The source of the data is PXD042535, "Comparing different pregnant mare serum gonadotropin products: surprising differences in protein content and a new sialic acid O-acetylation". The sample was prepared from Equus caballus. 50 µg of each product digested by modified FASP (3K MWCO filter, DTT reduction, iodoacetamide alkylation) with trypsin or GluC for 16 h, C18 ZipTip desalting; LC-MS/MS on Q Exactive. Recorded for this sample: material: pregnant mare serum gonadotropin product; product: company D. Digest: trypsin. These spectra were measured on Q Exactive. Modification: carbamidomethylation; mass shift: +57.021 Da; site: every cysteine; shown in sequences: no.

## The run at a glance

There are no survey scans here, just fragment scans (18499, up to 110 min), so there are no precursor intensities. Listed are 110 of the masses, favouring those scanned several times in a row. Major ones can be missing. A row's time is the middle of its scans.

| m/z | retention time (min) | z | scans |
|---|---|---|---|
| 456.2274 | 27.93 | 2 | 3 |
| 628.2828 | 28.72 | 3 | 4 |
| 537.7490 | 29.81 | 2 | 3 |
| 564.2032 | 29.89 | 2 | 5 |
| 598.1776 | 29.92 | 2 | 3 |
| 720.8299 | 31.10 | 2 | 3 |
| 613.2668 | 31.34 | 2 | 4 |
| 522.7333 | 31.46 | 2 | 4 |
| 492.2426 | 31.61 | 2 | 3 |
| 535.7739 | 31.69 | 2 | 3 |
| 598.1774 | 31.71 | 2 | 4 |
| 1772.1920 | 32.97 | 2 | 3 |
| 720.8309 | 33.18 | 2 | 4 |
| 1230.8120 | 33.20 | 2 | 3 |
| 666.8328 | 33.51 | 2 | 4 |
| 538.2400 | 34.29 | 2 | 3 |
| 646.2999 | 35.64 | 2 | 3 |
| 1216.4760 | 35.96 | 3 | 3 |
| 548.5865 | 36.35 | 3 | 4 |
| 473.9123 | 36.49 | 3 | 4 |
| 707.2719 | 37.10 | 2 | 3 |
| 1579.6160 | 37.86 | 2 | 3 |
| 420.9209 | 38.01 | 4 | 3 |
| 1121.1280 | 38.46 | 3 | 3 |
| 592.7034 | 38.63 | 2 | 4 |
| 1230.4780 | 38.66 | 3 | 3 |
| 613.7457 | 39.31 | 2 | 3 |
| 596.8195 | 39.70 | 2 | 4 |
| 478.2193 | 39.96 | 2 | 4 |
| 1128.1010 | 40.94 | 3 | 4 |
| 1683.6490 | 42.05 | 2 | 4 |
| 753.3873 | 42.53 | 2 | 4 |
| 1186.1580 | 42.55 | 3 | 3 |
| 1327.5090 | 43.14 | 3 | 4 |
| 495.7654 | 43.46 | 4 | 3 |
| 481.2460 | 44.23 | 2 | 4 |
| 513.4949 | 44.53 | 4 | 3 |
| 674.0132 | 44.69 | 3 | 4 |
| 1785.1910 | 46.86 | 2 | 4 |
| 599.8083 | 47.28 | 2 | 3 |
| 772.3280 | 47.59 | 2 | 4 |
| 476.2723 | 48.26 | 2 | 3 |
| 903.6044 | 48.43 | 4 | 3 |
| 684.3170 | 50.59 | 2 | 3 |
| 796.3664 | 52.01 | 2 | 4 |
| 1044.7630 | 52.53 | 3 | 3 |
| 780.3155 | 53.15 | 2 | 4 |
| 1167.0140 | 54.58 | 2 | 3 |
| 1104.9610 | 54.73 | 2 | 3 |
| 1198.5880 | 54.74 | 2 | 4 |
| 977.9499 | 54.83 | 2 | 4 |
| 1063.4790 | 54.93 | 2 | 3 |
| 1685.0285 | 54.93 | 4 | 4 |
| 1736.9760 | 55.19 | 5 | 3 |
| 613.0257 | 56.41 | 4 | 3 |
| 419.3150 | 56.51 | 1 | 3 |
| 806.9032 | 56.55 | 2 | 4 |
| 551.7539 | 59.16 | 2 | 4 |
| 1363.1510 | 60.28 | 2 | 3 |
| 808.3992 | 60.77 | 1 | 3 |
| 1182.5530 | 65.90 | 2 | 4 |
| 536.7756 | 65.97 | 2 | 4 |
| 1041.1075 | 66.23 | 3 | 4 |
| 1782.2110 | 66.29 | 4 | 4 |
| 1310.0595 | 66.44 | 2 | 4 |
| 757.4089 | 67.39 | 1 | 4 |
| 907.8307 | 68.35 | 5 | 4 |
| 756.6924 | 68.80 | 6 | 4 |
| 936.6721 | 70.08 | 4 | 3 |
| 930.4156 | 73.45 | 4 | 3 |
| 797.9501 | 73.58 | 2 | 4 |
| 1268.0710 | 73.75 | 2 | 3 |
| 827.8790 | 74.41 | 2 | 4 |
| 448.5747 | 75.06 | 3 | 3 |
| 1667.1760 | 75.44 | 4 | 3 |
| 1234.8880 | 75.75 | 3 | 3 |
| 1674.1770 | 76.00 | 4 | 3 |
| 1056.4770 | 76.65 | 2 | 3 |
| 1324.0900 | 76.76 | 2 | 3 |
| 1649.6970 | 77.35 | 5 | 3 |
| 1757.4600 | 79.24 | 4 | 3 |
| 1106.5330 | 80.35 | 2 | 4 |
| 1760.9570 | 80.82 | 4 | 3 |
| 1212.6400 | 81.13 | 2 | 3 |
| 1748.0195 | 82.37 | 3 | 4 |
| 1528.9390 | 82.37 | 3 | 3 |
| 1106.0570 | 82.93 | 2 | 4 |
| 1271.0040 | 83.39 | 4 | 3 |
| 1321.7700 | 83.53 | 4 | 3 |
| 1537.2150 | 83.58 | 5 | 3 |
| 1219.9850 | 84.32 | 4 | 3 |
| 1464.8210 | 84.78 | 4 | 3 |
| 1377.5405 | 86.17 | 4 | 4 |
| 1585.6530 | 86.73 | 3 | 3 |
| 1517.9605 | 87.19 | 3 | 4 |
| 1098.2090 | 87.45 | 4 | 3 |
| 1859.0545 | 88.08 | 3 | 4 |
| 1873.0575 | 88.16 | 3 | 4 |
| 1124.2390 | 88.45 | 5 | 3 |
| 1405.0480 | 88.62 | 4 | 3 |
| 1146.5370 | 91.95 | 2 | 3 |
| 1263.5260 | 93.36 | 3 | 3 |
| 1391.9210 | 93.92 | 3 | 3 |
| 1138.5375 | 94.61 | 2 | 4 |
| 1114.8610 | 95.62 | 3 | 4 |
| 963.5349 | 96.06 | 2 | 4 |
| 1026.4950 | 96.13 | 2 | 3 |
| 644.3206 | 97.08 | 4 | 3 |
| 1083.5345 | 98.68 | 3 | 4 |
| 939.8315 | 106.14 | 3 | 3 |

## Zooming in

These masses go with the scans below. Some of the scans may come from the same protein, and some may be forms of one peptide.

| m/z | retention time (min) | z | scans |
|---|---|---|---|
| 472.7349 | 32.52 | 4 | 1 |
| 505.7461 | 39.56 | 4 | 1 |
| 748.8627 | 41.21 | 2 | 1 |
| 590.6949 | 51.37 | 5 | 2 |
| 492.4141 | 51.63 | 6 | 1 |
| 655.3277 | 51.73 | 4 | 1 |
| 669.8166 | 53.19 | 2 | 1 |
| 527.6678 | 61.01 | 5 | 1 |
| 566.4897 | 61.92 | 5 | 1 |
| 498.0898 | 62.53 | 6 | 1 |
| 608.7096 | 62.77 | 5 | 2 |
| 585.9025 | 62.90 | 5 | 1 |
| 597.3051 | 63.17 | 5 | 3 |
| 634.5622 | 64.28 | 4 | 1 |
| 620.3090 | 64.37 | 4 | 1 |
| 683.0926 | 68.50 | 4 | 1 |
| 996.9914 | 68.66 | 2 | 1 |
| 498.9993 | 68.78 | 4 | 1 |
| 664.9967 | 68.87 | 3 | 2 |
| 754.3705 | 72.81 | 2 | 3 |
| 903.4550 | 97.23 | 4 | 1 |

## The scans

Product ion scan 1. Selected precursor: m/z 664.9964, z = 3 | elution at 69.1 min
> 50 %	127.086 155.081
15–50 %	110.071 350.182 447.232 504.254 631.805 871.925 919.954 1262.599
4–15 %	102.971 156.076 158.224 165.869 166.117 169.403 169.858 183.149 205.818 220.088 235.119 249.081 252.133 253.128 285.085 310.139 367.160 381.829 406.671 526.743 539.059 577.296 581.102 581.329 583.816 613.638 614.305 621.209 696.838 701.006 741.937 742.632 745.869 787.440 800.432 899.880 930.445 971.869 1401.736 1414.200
Peak assignments: 156.076 y1 +H, 253.128 y2 +P, 350.182 y3 +P, 447.232 y4 +P, 504.254 y5 +G, 526.743 y10^2, 1262.599 y12 +PL, 631.805 y12^2, 919.954 y18^2, 613.638 y18^3, 155.081 b2 +GP, 252.133 b3 +P, 235.119 y2-18, 127.086 a2, 310.139 internal-PPD, 367.160 internal-PPDG, 577.296 internal-PPDGPL, 110.071 imm(H)
Suggested sequence: GPPPDGPLPLGPCPHGPPPH
Estimated confidence: highly likely, 90%
Close rivals: none in contention

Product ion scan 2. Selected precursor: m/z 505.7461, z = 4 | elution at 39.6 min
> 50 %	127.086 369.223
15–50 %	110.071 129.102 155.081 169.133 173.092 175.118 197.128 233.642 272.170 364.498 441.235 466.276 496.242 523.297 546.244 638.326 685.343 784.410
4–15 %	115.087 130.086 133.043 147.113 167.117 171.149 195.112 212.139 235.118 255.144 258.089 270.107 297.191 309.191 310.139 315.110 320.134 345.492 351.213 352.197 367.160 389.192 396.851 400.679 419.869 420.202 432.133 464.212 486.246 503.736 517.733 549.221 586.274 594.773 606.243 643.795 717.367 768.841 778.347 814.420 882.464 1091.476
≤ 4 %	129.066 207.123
Peak assignments: 175.118 y1 +R, 272.170 y2 +P, 369.223 y3 +P, 466.276 y4 +P, 233.642 y4^2, 523.297 y5 +G, 638.326 y6 +D, 155.081 b2 +GP, 315.110 b3 +C, 549.221 b5 +PH, 606.243 b6 +G, 400.679 b8^2 +PP, 517.733 b10^2 +PH, 345.492 b10^3, 1091.476 b11 +G, 546.244 b11^2, 364.498 b11^3, 594.773 b12^2 +P, 396.851 b12^3, 255.144 y2-17, 351.213 y3-18, 352.197 y3-17, 717.367 y7-18, 814.420 y8-18, 768.841 b16-18^2, 127.086 a2, 167.117 internal-PP-28, 195.112 internal-PP, 207.123 internal-PH-28, 235.118 internal-PH, 258.089 internal-PC, 270.107 internal-PDG, 310.139 internal-PPD, 367.160 internal-PPDG, 389.192 internal-PHGP, 464.212 internal-PPPDG, 486.246 internal-PHGPP, 110.071 imm(H), 133.043 imm(C(cam))
Suggested sequence: GPCPHGPPPHGPPPDGPPPR
Estimated confidence: almost certain, 99%
Close rivals: none in contention

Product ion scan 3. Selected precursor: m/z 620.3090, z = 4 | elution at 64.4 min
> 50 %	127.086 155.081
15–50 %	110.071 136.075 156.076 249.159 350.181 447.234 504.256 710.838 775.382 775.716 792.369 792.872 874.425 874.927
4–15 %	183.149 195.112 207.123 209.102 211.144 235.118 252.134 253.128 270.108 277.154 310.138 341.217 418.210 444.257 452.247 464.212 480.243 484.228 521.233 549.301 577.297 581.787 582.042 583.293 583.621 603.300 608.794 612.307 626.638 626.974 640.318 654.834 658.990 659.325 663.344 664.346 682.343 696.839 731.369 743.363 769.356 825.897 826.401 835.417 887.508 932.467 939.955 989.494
Against scan 1, this peptide measures about 485.24 Da heavier. Shared peaks include scan 1's b2, b3, y1, y2, y3, y4 and y5. Moved by the same mass, divided by the ion's charge: scan 1's y10^2 to 769.356 (y15^2 here), y12^2 to 874.425 (y17^2 here), y18^3 to 775.382 (y23^3 here).
Peak assignments: 156.076 y1 +H, 253.128 y2 +P, 350.181 y3 +P, 447.234 y4 +P, 504.256 y5 +G, 835.417 y8 +PPH, 418.210 y8^2, 932.467 y9 +P, 989.494 y10 +G, 612.307 y12^2 +PH, 769.356 y15^2 +GPC, 825.897 y16^2 +L, 874.425 y17^2 +P, 775.382 y23^3, 581.787 y23^4, 155.081 b2 +GP, 252.134 b3 +P, 464.212 b5 +PD, 521.233 b6 +G, 731.369 b8 +PL, 658.990 b20^3, 235.118 y2-18, 127.086 a2, 183.149 internal-PL-28, 195.112 internal-PP, 211.144 internal-PL, 270.108 internal-PDG, 310.138 internal-PPD, 480.243 internal-PDGPL, 577.297 internal-PPDGPL, 583.293 internal-PHGPPP, 110.071 imm(H), 582.042 y23^4 M+1, 659.325 b20^3 M+1, 775.716 y23^3 M+1, 826.401 y16^2 M+1, 874.927 y17^2 M+1
Suggested sequence: GPPPDGPLPLGPCPHGPPPHGPPPH
Estimated confidence: almost certain, 99%
Close rivals: none in contention

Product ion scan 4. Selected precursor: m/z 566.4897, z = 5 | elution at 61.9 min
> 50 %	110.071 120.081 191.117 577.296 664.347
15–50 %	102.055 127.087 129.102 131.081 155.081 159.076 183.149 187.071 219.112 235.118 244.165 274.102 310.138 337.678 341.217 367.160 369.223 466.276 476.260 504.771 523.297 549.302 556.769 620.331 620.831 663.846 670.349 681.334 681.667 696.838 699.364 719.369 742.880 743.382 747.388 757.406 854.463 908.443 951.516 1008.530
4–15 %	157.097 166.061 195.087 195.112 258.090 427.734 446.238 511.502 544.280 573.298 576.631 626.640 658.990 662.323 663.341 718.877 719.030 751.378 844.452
Peak assignments: 369.223 y3 +PPR, 466.276 y4 +P, 523.297 y5 +G, 757.406 y7 +PH, 854.463 y8 +P, 427.734 y8^2, 951.516 y9 +P, 476.260 y9^2, 1008.530 y10 +G, 504.771 y10^2, 573.298 y11^2 +H, 670.349 y13^2 +PP, 718.877 y14^2 +P, 747.388 y15^2 +G, 544.280 y16^3 +H, 576.631 y17^3 +P, 662.323 y19^3 +PC, 681.334 y20^3 +G, 719.030 y21^3 +L, 751.378 y22^3 +P, 195.112 b2 +PP, 310.138 b3 +D, 367.160 b4 +G, 577.296 b6 +PL, 844.452 b9 +PLG, 696.838 b14^2, 626.640 b19^3, 658.990 b20^3 +P, 549.302 a6, 127.087 internal-GP-28, 155.081 internal-GP, 195.087 internal-HG, 235.118 internal-PH, 258.090 internal-PC, 110.071 imm(H), 681.667 y20^3 M+1, 719.369 y21^3 M+1
Suggested sequence: PPDGPLPLGPCPHGPPPHGPPPHGPPPR
Estimated confidence: almost certain, 99%
Close rivals: none in contention

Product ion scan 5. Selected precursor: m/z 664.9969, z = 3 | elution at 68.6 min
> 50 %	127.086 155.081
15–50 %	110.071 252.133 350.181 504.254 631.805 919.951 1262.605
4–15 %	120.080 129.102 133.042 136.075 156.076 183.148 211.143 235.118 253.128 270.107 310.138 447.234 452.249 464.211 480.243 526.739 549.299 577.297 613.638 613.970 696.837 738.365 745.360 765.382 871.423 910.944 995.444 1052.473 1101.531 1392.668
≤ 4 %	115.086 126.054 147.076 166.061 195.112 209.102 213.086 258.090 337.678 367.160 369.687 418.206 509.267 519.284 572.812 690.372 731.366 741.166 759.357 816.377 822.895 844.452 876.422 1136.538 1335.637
Same precursor as scan 1. The peaks in common include that scan's y3, y4, y5, y10^2, y12, y12^2, y18^2 and y18^3.
Peak assignments: 156.076 y1 +H, 253.128 y2 +P, 350.181 y3 +P, 447.234 y4 +P, 504.254 y5 +G, 738.365 y7 +PH, 369.687 y7^2, 995.444 y9 +PC, 1052.473 y10 +G, 526.739 y10^2, 1262.605 y12 +PL, 631.805 y12^2, 765.382 y15^2 +GPL, 822.895 y16^2 +D, 871.423 y17^2 +P, 919.951 y18^2 +P, 613.638 y18^3, 155.081 b2 +GP, 252.133 b3 +P, 464.211 b5 +PD, 731.366 b8 +GPL, 745.360 b15^2, 235.118 y2-18, 910.944 y18-18^2, 127.086 a2, 183.148 internal-PL-28, 195.112 internal-PP, 211.143 internal-PL, 213.086 internal-PD, 258.090 internal-PC, 270.107 internal-PDG, 310.138 internal-PPD, 367.160 internal-PPDG, 480.243 internal-PDGPL, 577.297 internal-PPDGPL, 110.071 imm(H), 133.042 imm(C(cam)), 613.970 y18^3 M+1
Suggested sequence: GPPPDGPLPLGPCPHGPPPH
Estimated confidence: almost certain, 99%
Close rivals: none in contention

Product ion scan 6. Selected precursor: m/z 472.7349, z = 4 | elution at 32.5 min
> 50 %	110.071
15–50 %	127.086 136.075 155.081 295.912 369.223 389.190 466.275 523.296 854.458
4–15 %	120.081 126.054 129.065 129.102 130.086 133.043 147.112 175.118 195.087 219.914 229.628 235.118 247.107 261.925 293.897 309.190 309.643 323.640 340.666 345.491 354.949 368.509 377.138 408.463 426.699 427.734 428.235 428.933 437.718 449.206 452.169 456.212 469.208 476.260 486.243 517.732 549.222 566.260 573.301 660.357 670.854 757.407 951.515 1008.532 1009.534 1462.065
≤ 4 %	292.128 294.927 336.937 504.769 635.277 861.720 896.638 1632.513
Relative to scan 4, this peptide measures about 940.50 Da lighter. Shared peaks include scan 4's y7, y8, y8^2, y9, y9^2, y10, y10^2 and y11^2. Shifted by that mass, divided by the ion's charge: scan 4's b20^3 to 345.491 (b10^3 here).
Peak assignments: 175.118 y1 +R, 369.223 y3 +PP, 466.275 y4 +P, 523.296 y5 +G, 660.357 y6 +H, 757.407 y7 +P, 854.458 y8 +P, 427.734 y8^2, 951.515 y9 +P, 476.260 y9^2, 1008.532 y10 +G, 504.769 y10^2, 573.301 y11^2 +H, 408.463 y16^4, 452.169 b4, 549.222 b5 +P, 323.640 b6^2 +P, 469.208 b9^2 +PHG, 517.732 b10^2 +P, 345.491 b10^3, 566.260 b11^2 +P, 377.138 b3-18, 133.043 a1, 127.086 internal-GP-28, 155.081 internal-GP, 195.087 internal-HG, 235.118 internal-PH, 389.190 internal-PHGP, 486.243 internal-PHGPP, 110.071 imm(H), 428.235 y8^2 M+1, 1009.534 y10 M+1
Suggested sequence: CPHGPPPHGPPPHGPPPR
Estimated confidence: almost certain, 99%
Close rivals: none in contention

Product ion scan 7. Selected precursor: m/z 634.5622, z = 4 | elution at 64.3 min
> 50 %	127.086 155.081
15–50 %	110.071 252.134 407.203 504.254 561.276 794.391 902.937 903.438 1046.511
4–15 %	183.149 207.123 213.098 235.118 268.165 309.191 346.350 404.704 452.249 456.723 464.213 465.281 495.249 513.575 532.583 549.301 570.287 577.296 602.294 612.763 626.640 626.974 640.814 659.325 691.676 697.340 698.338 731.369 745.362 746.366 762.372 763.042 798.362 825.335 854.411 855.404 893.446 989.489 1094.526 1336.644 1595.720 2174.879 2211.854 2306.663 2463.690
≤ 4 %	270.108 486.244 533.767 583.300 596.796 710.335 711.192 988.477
Compared with scan 3, this peptide measures about 57.01 Da heavier. Shared peaks include scan 3's b2, b3, b5 and b8. Shifted by that mass: scan 3's y3 to 407.203 (y4 here), y4 to 504.254 (y5 here), y5 to 561.276 (y6 here), y9 to 989.489 (y10 here), y10 to 1046.511 (y11 here).
Peak assignments: 213.098 y2 +HG, 407.203 y4 +PP, 504.254 y5 +P, 561.276 y6 +G, 698.338 y7 +H, 989.489 y10 +PPP, 495.249 y10^2, 1046.511 y11 +G, 640.814 y13^2 +PH, 854.411 y17^2, 902.937 y18^2 +P, 602.294 y18^3, 794.391 y24^3, 155.081 b2 +GP, 252.134 b3 +P, 464.213 b5 +PD, 731.369 b8 +GPL, 745.362 b15^2, 127.086 a2, 207.123 internal-PH-28, 235.118 internal-PH, 268.165 internal-GPL, 270.108 internal-PDG, 486.244 internal-PHGPP, 577.296 internal-PPDGPL, 583.300 internal-PHGPPP, 110.071 imm(H), 903.438 y18^2 M+1
Suggested sequence: GPPPDGPLPLGPCPHGPPPHGPPPHG
Estimated confidence: almost certain, 99%
Close rivals: none in contention

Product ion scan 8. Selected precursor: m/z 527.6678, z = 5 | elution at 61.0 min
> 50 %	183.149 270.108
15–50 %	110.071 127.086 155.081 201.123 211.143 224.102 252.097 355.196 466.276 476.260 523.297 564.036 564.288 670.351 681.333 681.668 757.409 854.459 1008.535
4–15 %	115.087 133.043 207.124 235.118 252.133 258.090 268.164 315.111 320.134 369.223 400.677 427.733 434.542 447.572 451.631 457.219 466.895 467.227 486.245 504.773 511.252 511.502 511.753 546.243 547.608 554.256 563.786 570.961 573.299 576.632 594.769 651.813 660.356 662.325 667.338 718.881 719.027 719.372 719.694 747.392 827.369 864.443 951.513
Compared with scan 4, the neutral mass is about 194.11 Da lighter. Shared peaks include that scan's y10^2, y11^2, y13^2, y14^2, y17^3, y19^3, y20^3 and y21^3.
Peak assignments: 369.223 y3 +PPR, 466.276 y4 +P, 523.297 y5 +G, 660.356 y6 +H, 757.409 y7 +P, 854.459 y8 +P, 427.733 y8^2, 951.513 y9 +P, 476.260 y9^2, 1008.535 y10 +G, 504.773 y10^2, 573.299 y11^2 +H, 670.351 y13^2 +PP, 718.881 y14^2 +P, 864.443 y17^2 +PHG, 576.632 y17^3, 662.325 y19^3 +PC, 681.333 y20^3 +G, 719.027 y21^3 +L, 270.108 b3 +DGP, 252.097 b3-18, 252.133 internal-GPP, 268.164 internal-GPL, 315.111 internal-GPC, 486.245 internal-PHGPP, 110.071 imm(H), 133.043 imm(C(cam)), 681.668 y20^3 M+1
Suggested sequence: DGPLPLGPCPHGPPPHGPPPHGPPPR
Estimated confidence: almost certain, 99%
Close rivals: none in contention

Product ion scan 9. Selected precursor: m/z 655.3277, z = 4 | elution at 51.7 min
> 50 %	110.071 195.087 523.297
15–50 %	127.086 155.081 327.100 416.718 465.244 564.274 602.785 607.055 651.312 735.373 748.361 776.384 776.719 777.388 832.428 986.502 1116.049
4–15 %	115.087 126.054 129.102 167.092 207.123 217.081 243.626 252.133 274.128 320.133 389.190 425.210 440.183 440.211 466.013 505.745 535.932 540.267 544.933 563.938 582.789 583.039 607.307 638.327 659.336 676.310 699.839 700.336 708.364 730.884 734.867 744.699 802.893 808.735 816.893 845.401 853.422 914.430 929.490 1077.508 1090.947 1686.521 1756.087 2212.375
Against scan 2, this peptide measures about 598.33 Da heavier. The peaks in common include scan 2's y5 and y6. Moved by the same mass, divided by the ion's charge: that scan's b8^2 to 699.839 (b14^2 here), b10^2 to 816.893 (b16^2 here), b10^3 to 544.933 (b16^3 here), b11^2 to 845.401 (b17^2 here), b11^3 to 563.938 (b17^3 here).
Peak assignments: 523.297 y5, 638.327 y6 +D, 735.373 y7 +P, 832.428 y8 +P, 416.718 y8^2, 465.244 y9^2 +P, 986.502 y10 +G, 659.336 y13^2 +PPH, 853.422 y17^2, 776.384 y23^3, 808.735 y24^3 +P, 195.087 b2 +HG, 389.190 b4 +PP, 243.626 b5^2 +P, 505.745 b10^2, 602.785 b12^2 +HG, 651.312 b13^2 +P, 699.839 b14^2 +P, 748.361 b15^2 +P, 816.893 b16^2 +H, 544.933 b16^3, 845.401 b17^2 +G, 563.938 b17^3, 274.128 b3-18, 167.092 a2, 127.086 internal-GP-28, 155.081 internal-GP, 252.133 internal-GPP, 110.071 imm(H), 700.336 b14^2 M+1, 776.719 y23^3 M+1
Suggested sequence: HGPPPLGPCPHGPPPHGPPPDGPPPR
Estimated confidence: almost certain, 99%
Close rivals: none in contention

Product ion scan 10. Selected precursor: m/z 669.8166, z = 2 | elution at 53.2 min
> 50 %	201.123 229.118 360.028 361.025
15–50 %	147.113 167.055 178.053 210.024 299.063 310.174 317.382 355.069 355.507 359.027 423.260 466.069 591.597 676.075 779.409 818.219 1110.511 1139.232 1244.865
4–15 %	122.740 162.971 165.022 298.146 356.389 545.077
Peak assignments: 147.113 y1 +K, 310.174 y2 +Y, 423.260 y3 +L, 779.409 y6 +CPV, 1110.511 y9 +ESD, 229.118 b2 +VE, 201.123 a2
Suggested sequence: VEESDCPVLYK
Estimated confidence: almost certain, 99%
Close rivals: none in contention

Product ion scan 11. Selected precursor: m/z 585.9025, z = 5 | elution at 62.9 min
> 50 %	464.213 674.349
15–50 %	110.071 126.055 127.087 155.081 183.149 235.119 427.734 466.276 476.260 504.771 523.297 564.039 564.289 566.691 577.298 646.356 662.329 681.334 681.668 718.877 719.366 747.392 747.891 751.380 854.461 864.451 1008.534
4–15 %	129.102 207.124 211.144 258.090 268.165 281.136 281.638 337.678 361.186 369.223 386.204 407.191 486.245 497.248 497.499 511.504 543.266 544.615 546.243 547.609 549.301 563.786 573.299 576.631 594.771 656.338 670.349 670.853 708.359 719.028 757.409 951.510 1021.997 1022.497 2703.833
Against scan 4, this peptide measures about 97.06 Da heavier. The peaks in common include that scan's y13^2, y14^2, y15^2, y17^3, y19^3, y20^3, y21^3 and y22^3. Shifted by that mass: that scan's b4 to 464.213 (b5 here), b6 to 674.349 (b7 here).
Peak assignments: 369.223 y3 +PPR, 466.276 y4 +P, 523.297 y5 +G, 757.409 y7 +PH, 854.461 y8 +P, 427.734 y8^2, 951.510 y9 +P, 476.260 y9^2, 1008.534 y10 +G, 504.771 y10^2, 573.299 y11^2 +H, 670.349 y13^2 +PP, 718.877 y14^2 +P, 747.392 y15^2 +G, 864.451 y17^2 +PH, 576.631 y17^3, 662.329 y19^3 +PC, 681.334 y20^3 +G, 719.028 y21^3 +L, 751.380 y22^3 +P, 407.191 b4, 464.213 b5 +G, 674.349 b7 +PL, 656.338 b7-18, 646.356 a7, 127.087 internal-GP-28, 155.081 internal-GP, 183.149 internal-PL-28, 207.124 internal-PH-28, 211.144 internal-PL, 235.119 internal-PH, 258.090 internal-PC, 268.165 internal-GPL, 486.245 internal-PHGPP, 577.298 internal-PPDGPL, 110.071 imm(H), 681.668 y20^3 M+1, 719.366 y21^3 M+1, 747.891 y15^2 M+1
Suggested sequence: PPPDGPLPLGPCPHGPPPHGPPPHGPPPR
Estimated confidence: almost certain, 99%
Close rivals: none in contention

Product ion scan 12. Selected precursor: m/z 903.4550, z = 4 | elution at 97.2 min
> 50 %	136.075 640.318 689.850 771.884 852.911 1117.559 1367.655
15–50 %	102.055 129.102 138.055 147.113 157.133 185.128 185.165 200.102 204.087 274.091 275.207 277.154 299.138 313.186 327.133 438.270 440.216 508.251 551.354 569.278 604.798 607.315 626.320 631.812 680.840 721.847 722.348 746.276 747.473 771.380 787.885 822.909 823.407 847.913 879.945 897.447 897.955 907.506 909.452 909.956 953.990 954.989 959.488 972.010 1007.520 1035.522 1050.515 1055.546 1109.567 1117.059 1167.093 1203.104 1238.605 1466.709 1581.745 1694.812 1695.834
Peak assignments: 147.113 y1 +K, 275.207 y2 +K, 438.270 y3 +Y, 551.354 y4 +L, 747.473 y6 +PV, 907.506 y7 +C, 1109.567 y9 +SD, 1238.605 y10 +E, 1367.655 y11 +E, 1466.709 y12 +V, 1581.745 y13 +D, 1694.812 y14 +L, 847.913 y14^2, 897.447 y15^2 +V, 953.990 y16^2 +L, 1035.522 y17^2 +Y, 1117.059 y18^2 +Y, 185.128 b2 +IA, 508.251 b5 +DAH, 607.315 b6 +V, 722.348 b7 +D, 1050.515 b10 +KAE, 569.278 b11^2 +S, 604.798 b12^2 +A, 640.318 b13^2 +A, 689.850 b14^2 +V, 771.380 b15^2 +Y, 852.911 b16^2 +Y, 909.452 b17^2 +L, 129.102 y1-18, 680.840 b14-18^2, 157.133 a2, 277.154 internal-YL, 299.138 internal-YY-28, 327.133 internal-YY, 440.216 internal-YYL, 102.055 imm(E), 136.075 imm(Y), 771.884 b15^2 M+1, 897.955 y15^2 M+1, 909.956 b17^2 M+1, 1117.559 y18^2 M+1
Suggested sequence: IADAHVDKAESAAVYYLVLDVEESDCPVLYKK
Estimated confidence: almost certain, 99%
Close rivals: none in contention

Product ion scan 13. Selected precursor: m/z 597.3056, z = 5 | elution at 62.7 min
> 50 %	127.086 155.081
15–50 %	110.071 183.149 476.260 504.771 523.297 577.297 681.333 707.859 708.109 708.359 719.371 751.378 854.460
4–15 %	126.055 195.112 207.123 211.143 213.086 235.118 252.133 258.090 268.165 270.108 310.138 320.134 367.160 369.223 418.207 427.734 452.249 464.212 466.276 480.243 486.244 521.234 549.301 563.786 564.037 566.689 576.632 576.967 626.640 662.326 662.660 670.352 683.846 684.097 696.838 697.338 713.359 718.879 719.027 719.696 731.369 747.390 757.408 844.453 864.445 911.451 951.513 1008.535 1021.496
Compared with scan 11, the neutral mass is about 57.02 Da heavier. The peaks in common include scan 11's y14^2, y15^2, y17^2, y17^3, y19^3, y20^3, y21^3 and y22^3. Moved by the same mass: that scan's b4 to 464.212 (b5 here), b5 to 521.234 (b6 here), b7 to 731.369 (b8 here).
Peak assignments: 369.223 y3 +PPR, 466.276 y4 +P, 523.297 y5 +G, 757.408 y7 +PH, 854.460 y8 +P, 427.734 y8^2, 951.513 y9 +P, 476.260 y9^2, 1008.535 y10 +G, 504.771 y10^2, 670.352 y13^2 +PPH, 718.879 y14^2 +P, 747.390 y15^2 +G, 864.445 y17^2 +PH, 576.632 y17^3, 662.326 y19^3 +PC, 1021.496 y20^2 +G, 681.333 y20^3, 719.027 y21^3 +L, 751.378 y22^3 +P, 155.081 b2 +GP, 252.133 b3 +P, 464.212 b5 +PD, 521.234 b6 +G, 731.369 b8 +PL, 713.359 b8-18, 127.086 a2, 183.149 internal-PL-28, 195.112 internal-PP, 207.123 internal-PH-28, 211.143 internal-PL, 213.086 internal-PD, 235.118 internal-PH, 258.090 internal-PC, 268.165 internal-GPL, 270.108 internal-PDG, 310.138 internal-PPD, 367.160 internal-PPDG, 480.243 internal-PDGPL, 486.244 internal-PHGPP, 577.297 internal-PPDGPL, 110.071 imm(H), 576.967 y17^3 M+1, 662.660 y19^3 M+1
Suggested sequence: GPPPDGPLPLGPCPHGPPPHGPPPHGPPPR
Estimated confidence: almost certain, 99%
Close rivals: none in contention

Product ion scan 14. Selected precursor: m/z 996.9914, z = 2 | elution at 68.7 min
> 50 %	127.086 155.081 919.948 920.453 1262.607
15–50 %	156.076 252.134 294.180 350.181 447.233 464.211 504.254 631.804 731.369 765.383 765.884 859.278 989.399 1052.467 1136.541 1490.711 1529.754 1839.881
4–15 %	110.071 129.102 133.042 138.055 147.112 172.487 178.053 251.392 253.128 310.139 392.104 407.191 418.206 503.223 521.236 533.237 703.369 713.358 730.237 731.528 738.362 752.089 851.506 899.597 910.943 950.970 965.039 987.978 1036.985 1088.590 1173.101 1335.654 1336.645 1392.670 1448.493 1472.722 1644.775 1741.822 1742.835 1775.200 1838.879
Same neutral mass as scan 5, at another charge and at about the same time. Recurring here: that scan's y4, y5, y7, y10, y12, y12^2, y15^2 and y18^2.
Peak assignments: 156.076 y1 +H, 253.128 y2 +P, 350.181 y3 +P, 447.233 y4 +P, 504.254 y5 +G, 738.362 y7 +PH, 1052.467 y10 +GPC, 1262.607 y12 +PL, 631.804 y12^2, 1529.754 y15 +GPL, 765.383 y15^2, 1644.775 y16 +D, 1741.822 y17 +P, 1838.879 y18 +P, 919.948 y18^2, 155.081 b2 +GP, 252.134 b3 +P, 464.211 b5 +PD, 521.236 b6 +G, 731.369 b8 +PL, 910.943 y18-18^2, 503.223 b6-18, 713.358 b8-18, 127.086 a2, 703.369 a8, 987.978 precursor-18^2, 310.139 internal-PPD, 407.191 internal-PPPD, 110.071 imm(H), 133.042 imm(C(cam)), 765.884 y15^2 M+1, 920.453 y18^2 M+1, 1742.835 y17 M+1, 1839.881 y18 M+1
Suggested sequence: GPPPDGPLPLGPCPHGPPPH
Estimated confidence: almost certain, 99%
Close rivals: none in contention

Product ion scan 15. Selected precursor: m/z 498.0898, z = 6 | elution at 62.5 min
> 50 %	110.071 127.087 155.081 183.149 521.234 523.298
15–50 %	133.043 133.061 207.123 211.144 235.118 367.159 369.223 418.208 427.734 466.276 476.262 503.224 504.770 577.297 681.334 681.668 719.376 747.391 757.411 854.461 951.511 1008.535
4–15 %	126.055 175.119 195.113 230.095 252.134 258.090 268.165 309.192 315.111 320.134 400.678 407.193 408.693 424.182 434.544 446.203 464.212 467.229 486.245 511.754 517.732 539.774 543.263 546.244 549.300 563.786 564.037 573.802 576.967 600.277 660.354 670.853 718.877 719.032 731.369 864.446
Peak assignments: 175.119 y1 +R, 369.223 y3 +PP, 466.276 y4 +P, 523.298 y5 +G, 660.354 y6 +H, 757.411 y7 +P, 854.461 y8 +P, 427.734 y8^2, 951.511 y9 +P, 476.262 y9^2, 1008.535 y10 +G, 504.770 y10^2, 718.877 y14^2, 747.391 y15^2 +G, 864.446 y17^2 +PH, 681.334 y20^3 +GPC, 719.032 y21^3 +L, 155.081 b2 +GP, 252.134 b3 +P, 464.212 b5 +PD, 521.234 b6 +G, 731.369 b8 +PL, 446.203 b5-18, 503.224 b6-18, 600.277 b7-18, 127.087 a2, 183.149 internal-PL-28, 195.113 internal-PP, 207.123 internal-PH-28, 211.144 internal-PL, 230.095 internal-PC-28, 235.118 internal-PH, 258.090 internal-PC, 268.165 internal-GPL, 315.111 internal-GPC, 367.159 internal-PPDG, 407.193 internal-PPPD, 486.245 internal-PHGPP, 577.297 internal-PPDGPL, 110.071 imm(H), 133.043 imm(C(cam)), 681.668 y20^3 M+1, 719.376 y14^2 M+1
Suggested sequence: GPPPDGPLPLGPCPHGPPPHGPPPHGPPPR picked at isotope +1
Estimated confidence: almost certain, 99%
Close rivals: none in contention

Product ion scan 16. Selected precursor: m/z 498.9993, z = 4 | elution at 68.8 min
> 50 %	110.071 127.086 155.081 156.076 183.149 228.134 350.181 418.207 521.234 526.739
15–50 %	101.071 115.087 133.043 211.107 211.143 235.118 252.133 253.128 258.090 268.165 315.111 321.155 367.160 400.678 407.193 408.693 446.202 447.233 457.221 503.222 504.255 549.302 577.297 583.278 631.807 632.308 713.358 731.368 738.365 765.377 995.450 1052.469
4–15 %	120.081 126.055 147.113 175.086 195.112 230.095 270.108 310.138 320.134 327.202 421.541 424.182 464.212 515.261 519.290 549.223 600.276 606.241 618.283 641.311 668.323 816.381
Same neutral mass as scan 14, at another charge and at about the same time. Recurring here: scan 14's y1, y2, y3, y4, y5, y7, y10 and y12^2.
Peak assignments: 156.076 y1 +H, 253.128 y2 +P, 350.181 y3 +P, 447.233 y4 +P, 504.255 y5 +G, 641.311 y6 +H, 738.365 y7 +P, 995.450 y9 +PC, 1052.469 y10 +G, 526.739 y10^2, 583.278 y11^2 +L, 631.807 y12^2 +P, 421.541 y12^3, 155.081 b2 +GP, 252.133 b3 +P, 464.212 b5 +PD, 521.234 b6 +G, 618.283 b7 +P, 731.368 b8 +L, 235.118 y2-18, 446.202 b5-18, 503.222 b6-18, 600.276 b7-18, 713.358 b8-18, 127.086 a2, 183.149 internal-PL-28, 195.112 internal-PP, 211.143 internal-PL, 230.095 internal-PC-28, 258.090 internal-PC, 268.165 internal-GPL, 270.108 internal-PDG, 310.138 internal-PPD, 315.111 internal-GPC, 367.160 internal-PPDG, 407.193 internal-PPPD, 549.223 internal-PCPHG, 577.297 internal-PPDGPL, 110.071 imm(H), 133.043 imm(C(cam)), 632.308 y12^2 M+1
Suggested sequence: GPPPDGPLPLGPCPHGPPPH
Estimated confidence: almost certain, 98%
Close rivals: none in contention

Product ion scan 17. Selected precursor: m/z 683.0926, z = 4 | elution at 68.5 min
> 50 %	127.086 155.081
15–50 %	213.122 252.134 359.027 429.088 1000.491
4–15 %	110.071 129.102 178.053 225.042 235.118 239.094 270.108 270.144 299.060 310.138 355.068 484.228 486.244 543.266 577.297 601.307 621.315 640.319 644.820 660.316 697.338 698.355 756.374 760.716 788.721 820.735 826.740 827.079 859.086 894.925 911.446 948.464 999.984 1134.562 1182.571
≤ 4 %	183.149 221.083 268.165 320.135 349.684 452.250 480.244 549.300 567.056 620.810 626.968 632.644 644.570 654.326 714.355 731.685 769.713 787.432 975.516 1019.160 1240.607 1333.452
Against scan 7, the neutral mass is about 194.12 Da heavier. Recurring here: that scan's b2 and b3. Moved by the same mass, divided by the ion's charge: that scan's y11 to 1240.607 (y13 here), y18^2 to 999.984 (y20^2 here), y24^3 to 859.086 (y26^3 here).
Peak assignments: 213.122 y2 +PP, 270.144 y3 +G, 601.307 y6 +PPH, 698.355 y7 +P, 349.684 y7^2, 1240.607 y13, 620.810 y13^2, 894.925 y18^2, 999.984 y20^2 +PL, 826.740 y25^3, 859.086 y26^3 +P, 644.570 y26^4, 155.081 b2 +GP, 252.134 b3 +P, 820.735 b25^3, 127.086 a2, 235.118 internal-PH, 268.165 internal-GPL, 270.108 internal-PDG, 310.138 internal-PPD, 480.244 internal-PDGPL, 486.244 internal-PHGPP, 577.297 internal-PPDGPL, 110.071 imm(H), 644.820 y26^4 M+1, 1000.491 y20^2 M+1
Suggested sequence: GPPPDGPLPLGPCPHGPPPHGPPPHGPP
Estimated confidence: highly likely, 90%
Close rivals: none in contention

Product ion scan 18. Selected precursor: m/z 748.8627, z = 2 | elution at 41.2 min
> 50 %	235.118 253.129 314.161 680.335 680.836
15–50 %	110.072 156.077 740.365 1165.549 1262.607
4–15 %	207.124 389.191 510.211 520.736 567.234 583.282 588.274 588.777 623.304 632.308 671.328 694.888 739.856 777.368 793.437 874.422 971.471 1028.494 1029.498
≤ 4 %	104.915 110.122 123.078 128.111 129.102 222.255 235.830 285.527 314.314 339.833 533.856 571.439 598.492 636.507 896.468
Peak assignments: 156.077 y1 +H, 253.129 y2 +P, 510.211 y4 +PC, 567.234 y5 +G, 777.368 y7 +PL, 389.191 y7^2, 874.422 y8 +P, 971.471 y9 +P, 1028.494 y10 +G, 1165.549 y11 +H, 583.282 y11^2, 1262.607 y12 +P, 680.335 y13^2 +P, 235.118 b2 +HP, 623.304 b6, 671.328 b13^2, 314.161 b3-18, 207.124 a2, 739.856 precursor-18^2, 110.072 imm(H), 680.836 y13^2 M+1, 740.365 precursor-18^2 M+1
Suggested sequence: HPPHGPPPLGPCPH
Estimated confidence: almost certain, 99%
Close rivals: none in contention

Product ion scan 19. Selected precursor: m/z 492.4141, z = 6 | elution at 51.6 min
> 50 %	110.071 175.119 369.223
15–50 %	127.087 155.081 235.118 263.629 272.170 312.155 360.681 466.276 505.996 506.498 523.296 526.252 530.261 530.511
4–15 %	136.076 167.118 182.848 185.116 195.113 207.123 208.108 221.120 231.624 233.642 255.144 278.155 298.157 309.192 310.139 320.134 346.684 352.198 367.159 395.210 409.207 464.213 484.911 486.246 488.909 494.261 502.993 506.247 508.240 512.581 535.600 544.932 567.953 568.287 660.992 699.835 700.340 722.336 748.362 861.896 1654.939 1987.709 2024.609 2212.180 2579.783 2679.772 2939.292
Compared with scan 9, this peptide measures about 331.16 Da heavier. Shared peaks include scan 9's y5. Moved by the same mass, divided by the ion's charge: that scan's b2 to 526.252 (b5 here), b5^2 to 409.207 (b8^2 here).
Peak assignments: 175.119 y1 +R, 272.170 y2 +P, 369.223 y3 +P, 185.116 y3^2, 466.276 y4 +P, 233.642 y4^2, 523.296 y5 +G, 235.118 b2 +HP, 526.252 b5 +PHG, 263.629 b5^2, 312.155 b6^2 +P, 360.681 b7^2 +P, 409.207 b8^2 +P, 494.261 b10^2 +LG, 512.581 b15^3, 544.932 b16^3 +P, 255.144 y2-17, 352.198 y3-17, 508.240 b5-18, 207.123 a2, 127.087 internal-GP-28, 155.081 internal-GP, 167.118 internal-PP-28, 195.113 internal-PP, 310.139 internal-PPD, 367.159 internal-PPDG, 464.213 internal-PPPDG, 486.246 internal-PPHGP, 110.071 imm(H)
Suggested sequence: HPPHGPPPLGPCPHGPPPHGPPPDGPPPR
Estimated confidence: highly likely, 90%
Close rivals: none in contention

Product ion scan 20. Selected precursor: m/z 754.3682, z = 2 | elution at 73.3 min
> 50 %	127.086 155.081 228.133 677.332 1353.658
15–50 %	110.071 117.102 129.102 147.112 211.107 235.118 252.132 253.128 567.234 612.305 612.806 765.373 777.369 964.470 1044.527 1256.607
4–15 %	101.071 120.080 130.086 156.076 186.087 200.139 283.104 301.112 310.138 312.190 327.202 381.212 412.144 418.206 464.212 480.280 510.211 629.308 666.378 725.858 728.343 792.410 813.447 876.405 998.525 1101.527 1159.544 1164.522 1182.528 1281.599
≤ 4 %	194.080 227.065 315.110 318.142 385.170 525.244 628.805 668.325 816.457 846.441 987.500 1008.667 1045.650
Against scan 1, the neutral mass is about 485.25 Da lighter. Shared peaks include scan 1's b2, b3, y1 and y2. Shifted by that mass, divided by the ion's charge: that scan's y12 to 777.369 (y7 here), y18^2 to 677.332 (y13^2 here).
Peak assignments: 156.076 y1 +H, 253.128 y2 +P, 510.211 y4 +PC, 567.234 y5 +G, 777.369 y7 +PL, 987.500 y9 +PL, 1044.527 y10 +G, 1159.544 y11 +D, 1256.607 y12 +P, 628.805 y12^2, 1353.658 y13 +P, 677.332 y13^2, 725.858 y14^2 +P, 155.081 b2 +GP, 252.132 b3 +P, 464.212 b5 +PD, 998.525 b11, 235.118 y2-18, 668.325 y13-18^2, 127.086 a2, 310.138 internal-PPD, 315.110 internal-GPC, 525.244 internal-PLGPC, 110.071 imm(H), 629.308 y12^2 M+1
Suggested sequence: GPPPDGPLPLGPCPH
Estimated confidence: almost certain, 99%
Close rivals: none in contention

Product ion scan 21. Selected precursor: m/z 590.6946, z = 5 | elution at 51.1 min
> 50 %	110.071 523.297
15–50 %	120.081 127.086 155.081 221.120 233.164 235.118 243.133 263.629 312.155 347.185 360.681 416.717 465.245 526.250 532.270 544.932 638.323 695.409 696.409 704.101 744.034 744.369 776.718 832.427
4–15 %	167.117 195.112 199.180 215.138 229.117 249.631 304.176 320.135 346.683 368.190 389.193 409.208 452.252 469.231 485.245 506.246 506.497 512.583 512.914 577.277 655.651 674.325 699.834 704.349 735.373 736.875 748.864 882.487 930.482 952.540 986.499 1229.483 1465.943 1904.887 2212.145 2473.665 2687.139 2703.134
The same neutral mass as scan 19, at another charge. Recurring here: that scan's b5, b5^2, b6^2, b7^2, b8^2, b15^3, b16^3 and y5.
Peak assignments: 523.297 y5, 638.323 y6 +D, 735.373 y7 +P, 368.190 y7^2, 832.427 y8 +P, 416.717 y8^2, 465.245 y9^2 +P, 986.499 y10 +G, 744.034 y22^3, 235.118 b2 +HP, 469.231 b4 +PH, 526.250 b5 +G, 263.629 b5^2, 312.155 b6^2 +P, 360.681 b7^2 +P, 409.208 b8^2 +P, 512.583 b15^3, 544.932 b16^3 +P, 577.277 b17^3 +P, 674.325 b20^3 +PHG, 485.245 y10-17^2, 304.176 a3, 127.086 internal-GP-28, 155.081 internal-GP, 167.117 internal-PP-28, 195.112 internal-PP, 389.193 internal-PPHG, 110.071 imm(H), 512.914 b15^3 M+1, 744.369 y22^3 M+1
Suggested sequence: HPPHGPPPLGPCPHGPPPHGPPPDGPPPR
Estimated confidence: almost certain, 99%
Close rivals: none in contention

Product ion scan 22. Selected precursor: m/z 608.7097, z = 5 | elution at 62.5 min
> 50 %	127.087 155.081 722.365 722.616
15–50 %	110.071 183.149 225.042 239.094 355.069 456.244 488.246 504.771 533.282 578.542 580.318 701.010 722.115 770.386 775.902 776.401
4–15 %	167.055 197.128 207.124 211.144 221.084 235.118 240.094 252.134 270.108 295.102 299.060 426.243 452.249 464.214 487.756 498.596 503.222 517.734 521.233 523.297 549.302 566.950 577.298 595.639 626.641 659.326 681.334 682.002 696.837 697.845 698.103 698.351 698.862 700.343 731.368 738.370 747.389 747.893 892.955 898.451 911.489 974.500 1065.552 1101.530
Peak assignments: -
Suggested sequence: unassigned

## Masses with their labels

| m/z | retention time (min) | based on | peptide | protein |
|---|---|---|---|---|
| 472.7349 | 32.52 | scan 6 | CPHGPPPHGPPPHGPPPR | hrg |
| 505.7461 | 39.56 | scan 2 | GPCPHGPPPHGPPPDGPPPR | hrg |
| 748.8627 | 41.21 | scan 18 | HPPHGPPPLGPCPH | hrg |
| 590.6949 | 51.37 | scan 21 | HPPHGPPPLGPCPHGPPPHGPPPDGPPPR | hrg |
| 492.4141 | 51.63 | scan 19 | HPPHGPPPLGPCPHGPPPHGPPPDGPPPR | hrg |
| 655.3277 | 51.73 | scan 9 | HGPPPLGPCPHGPPPHGPPPDGPPPR | hrg |
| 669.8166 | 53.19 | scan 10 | VEESDCPVLYK | hrg |
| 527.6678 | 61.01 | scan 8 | DGPLPLGPCPHGPPPHGPPPHGPPPR | hrg |
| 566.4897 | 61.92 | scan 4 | PPDGPLPLGPCPHGPPPHGPPPHGPPPR | hrg |
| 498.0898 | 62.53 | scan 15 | GPPPDGPLPLGPCPHGPPPHGPPPHGPPPR picked at isotope +1 | hrg |
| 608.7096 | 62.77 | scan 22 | not assigned | - |
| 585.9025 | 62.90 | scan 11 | PPPDGPLPLGPCPHGPPPHGPPPHGPPPR | hrg |
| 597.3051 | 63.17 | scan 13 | GPPPDGPLPLGPCPHGPPPHGPPPHGPPPR | hrg |
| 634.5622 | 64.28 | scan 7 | GPPPDGPLPLGPCPHGPPPHGPPPHG | hrg |
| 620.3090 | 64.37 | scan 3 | GPPPDGPLPLGPCPHGPPPHGPPPH | hrg |
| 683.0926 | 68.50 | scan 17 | GPPPDGPLPLGPCPHGPPPHGPPPHGPP | hrg |
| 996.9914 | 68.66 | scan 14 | GPPPDGPLPLGPCPHGPPPH | hrg |
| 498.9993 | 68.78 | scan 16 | GPPPDGPLPLGPCPHGPPPH | hrg |
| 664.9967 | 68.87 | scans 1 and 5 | GPPPDGPLPLGPCPHGPPPH | hrg |
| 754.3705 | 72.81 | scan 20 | GPPPDGPLPLGPCPH | hrg |
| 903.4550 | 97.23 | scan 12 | IADAHVDKAESAAVYYLVLDVEESDCPVLYKK | hrg |

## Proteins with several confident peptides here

- Scans 1, 2, 3, 4, 5, 6, 7, 8, 9, 10, 11, 12, 13, 14, 15, 16, 17, 18, 19, 20 and 21: 16 peptides of Histidine-rich glycoprotein (hrg, A0A915VF08). These scans cover residues 56-87 and 295-353 of its 509 residues.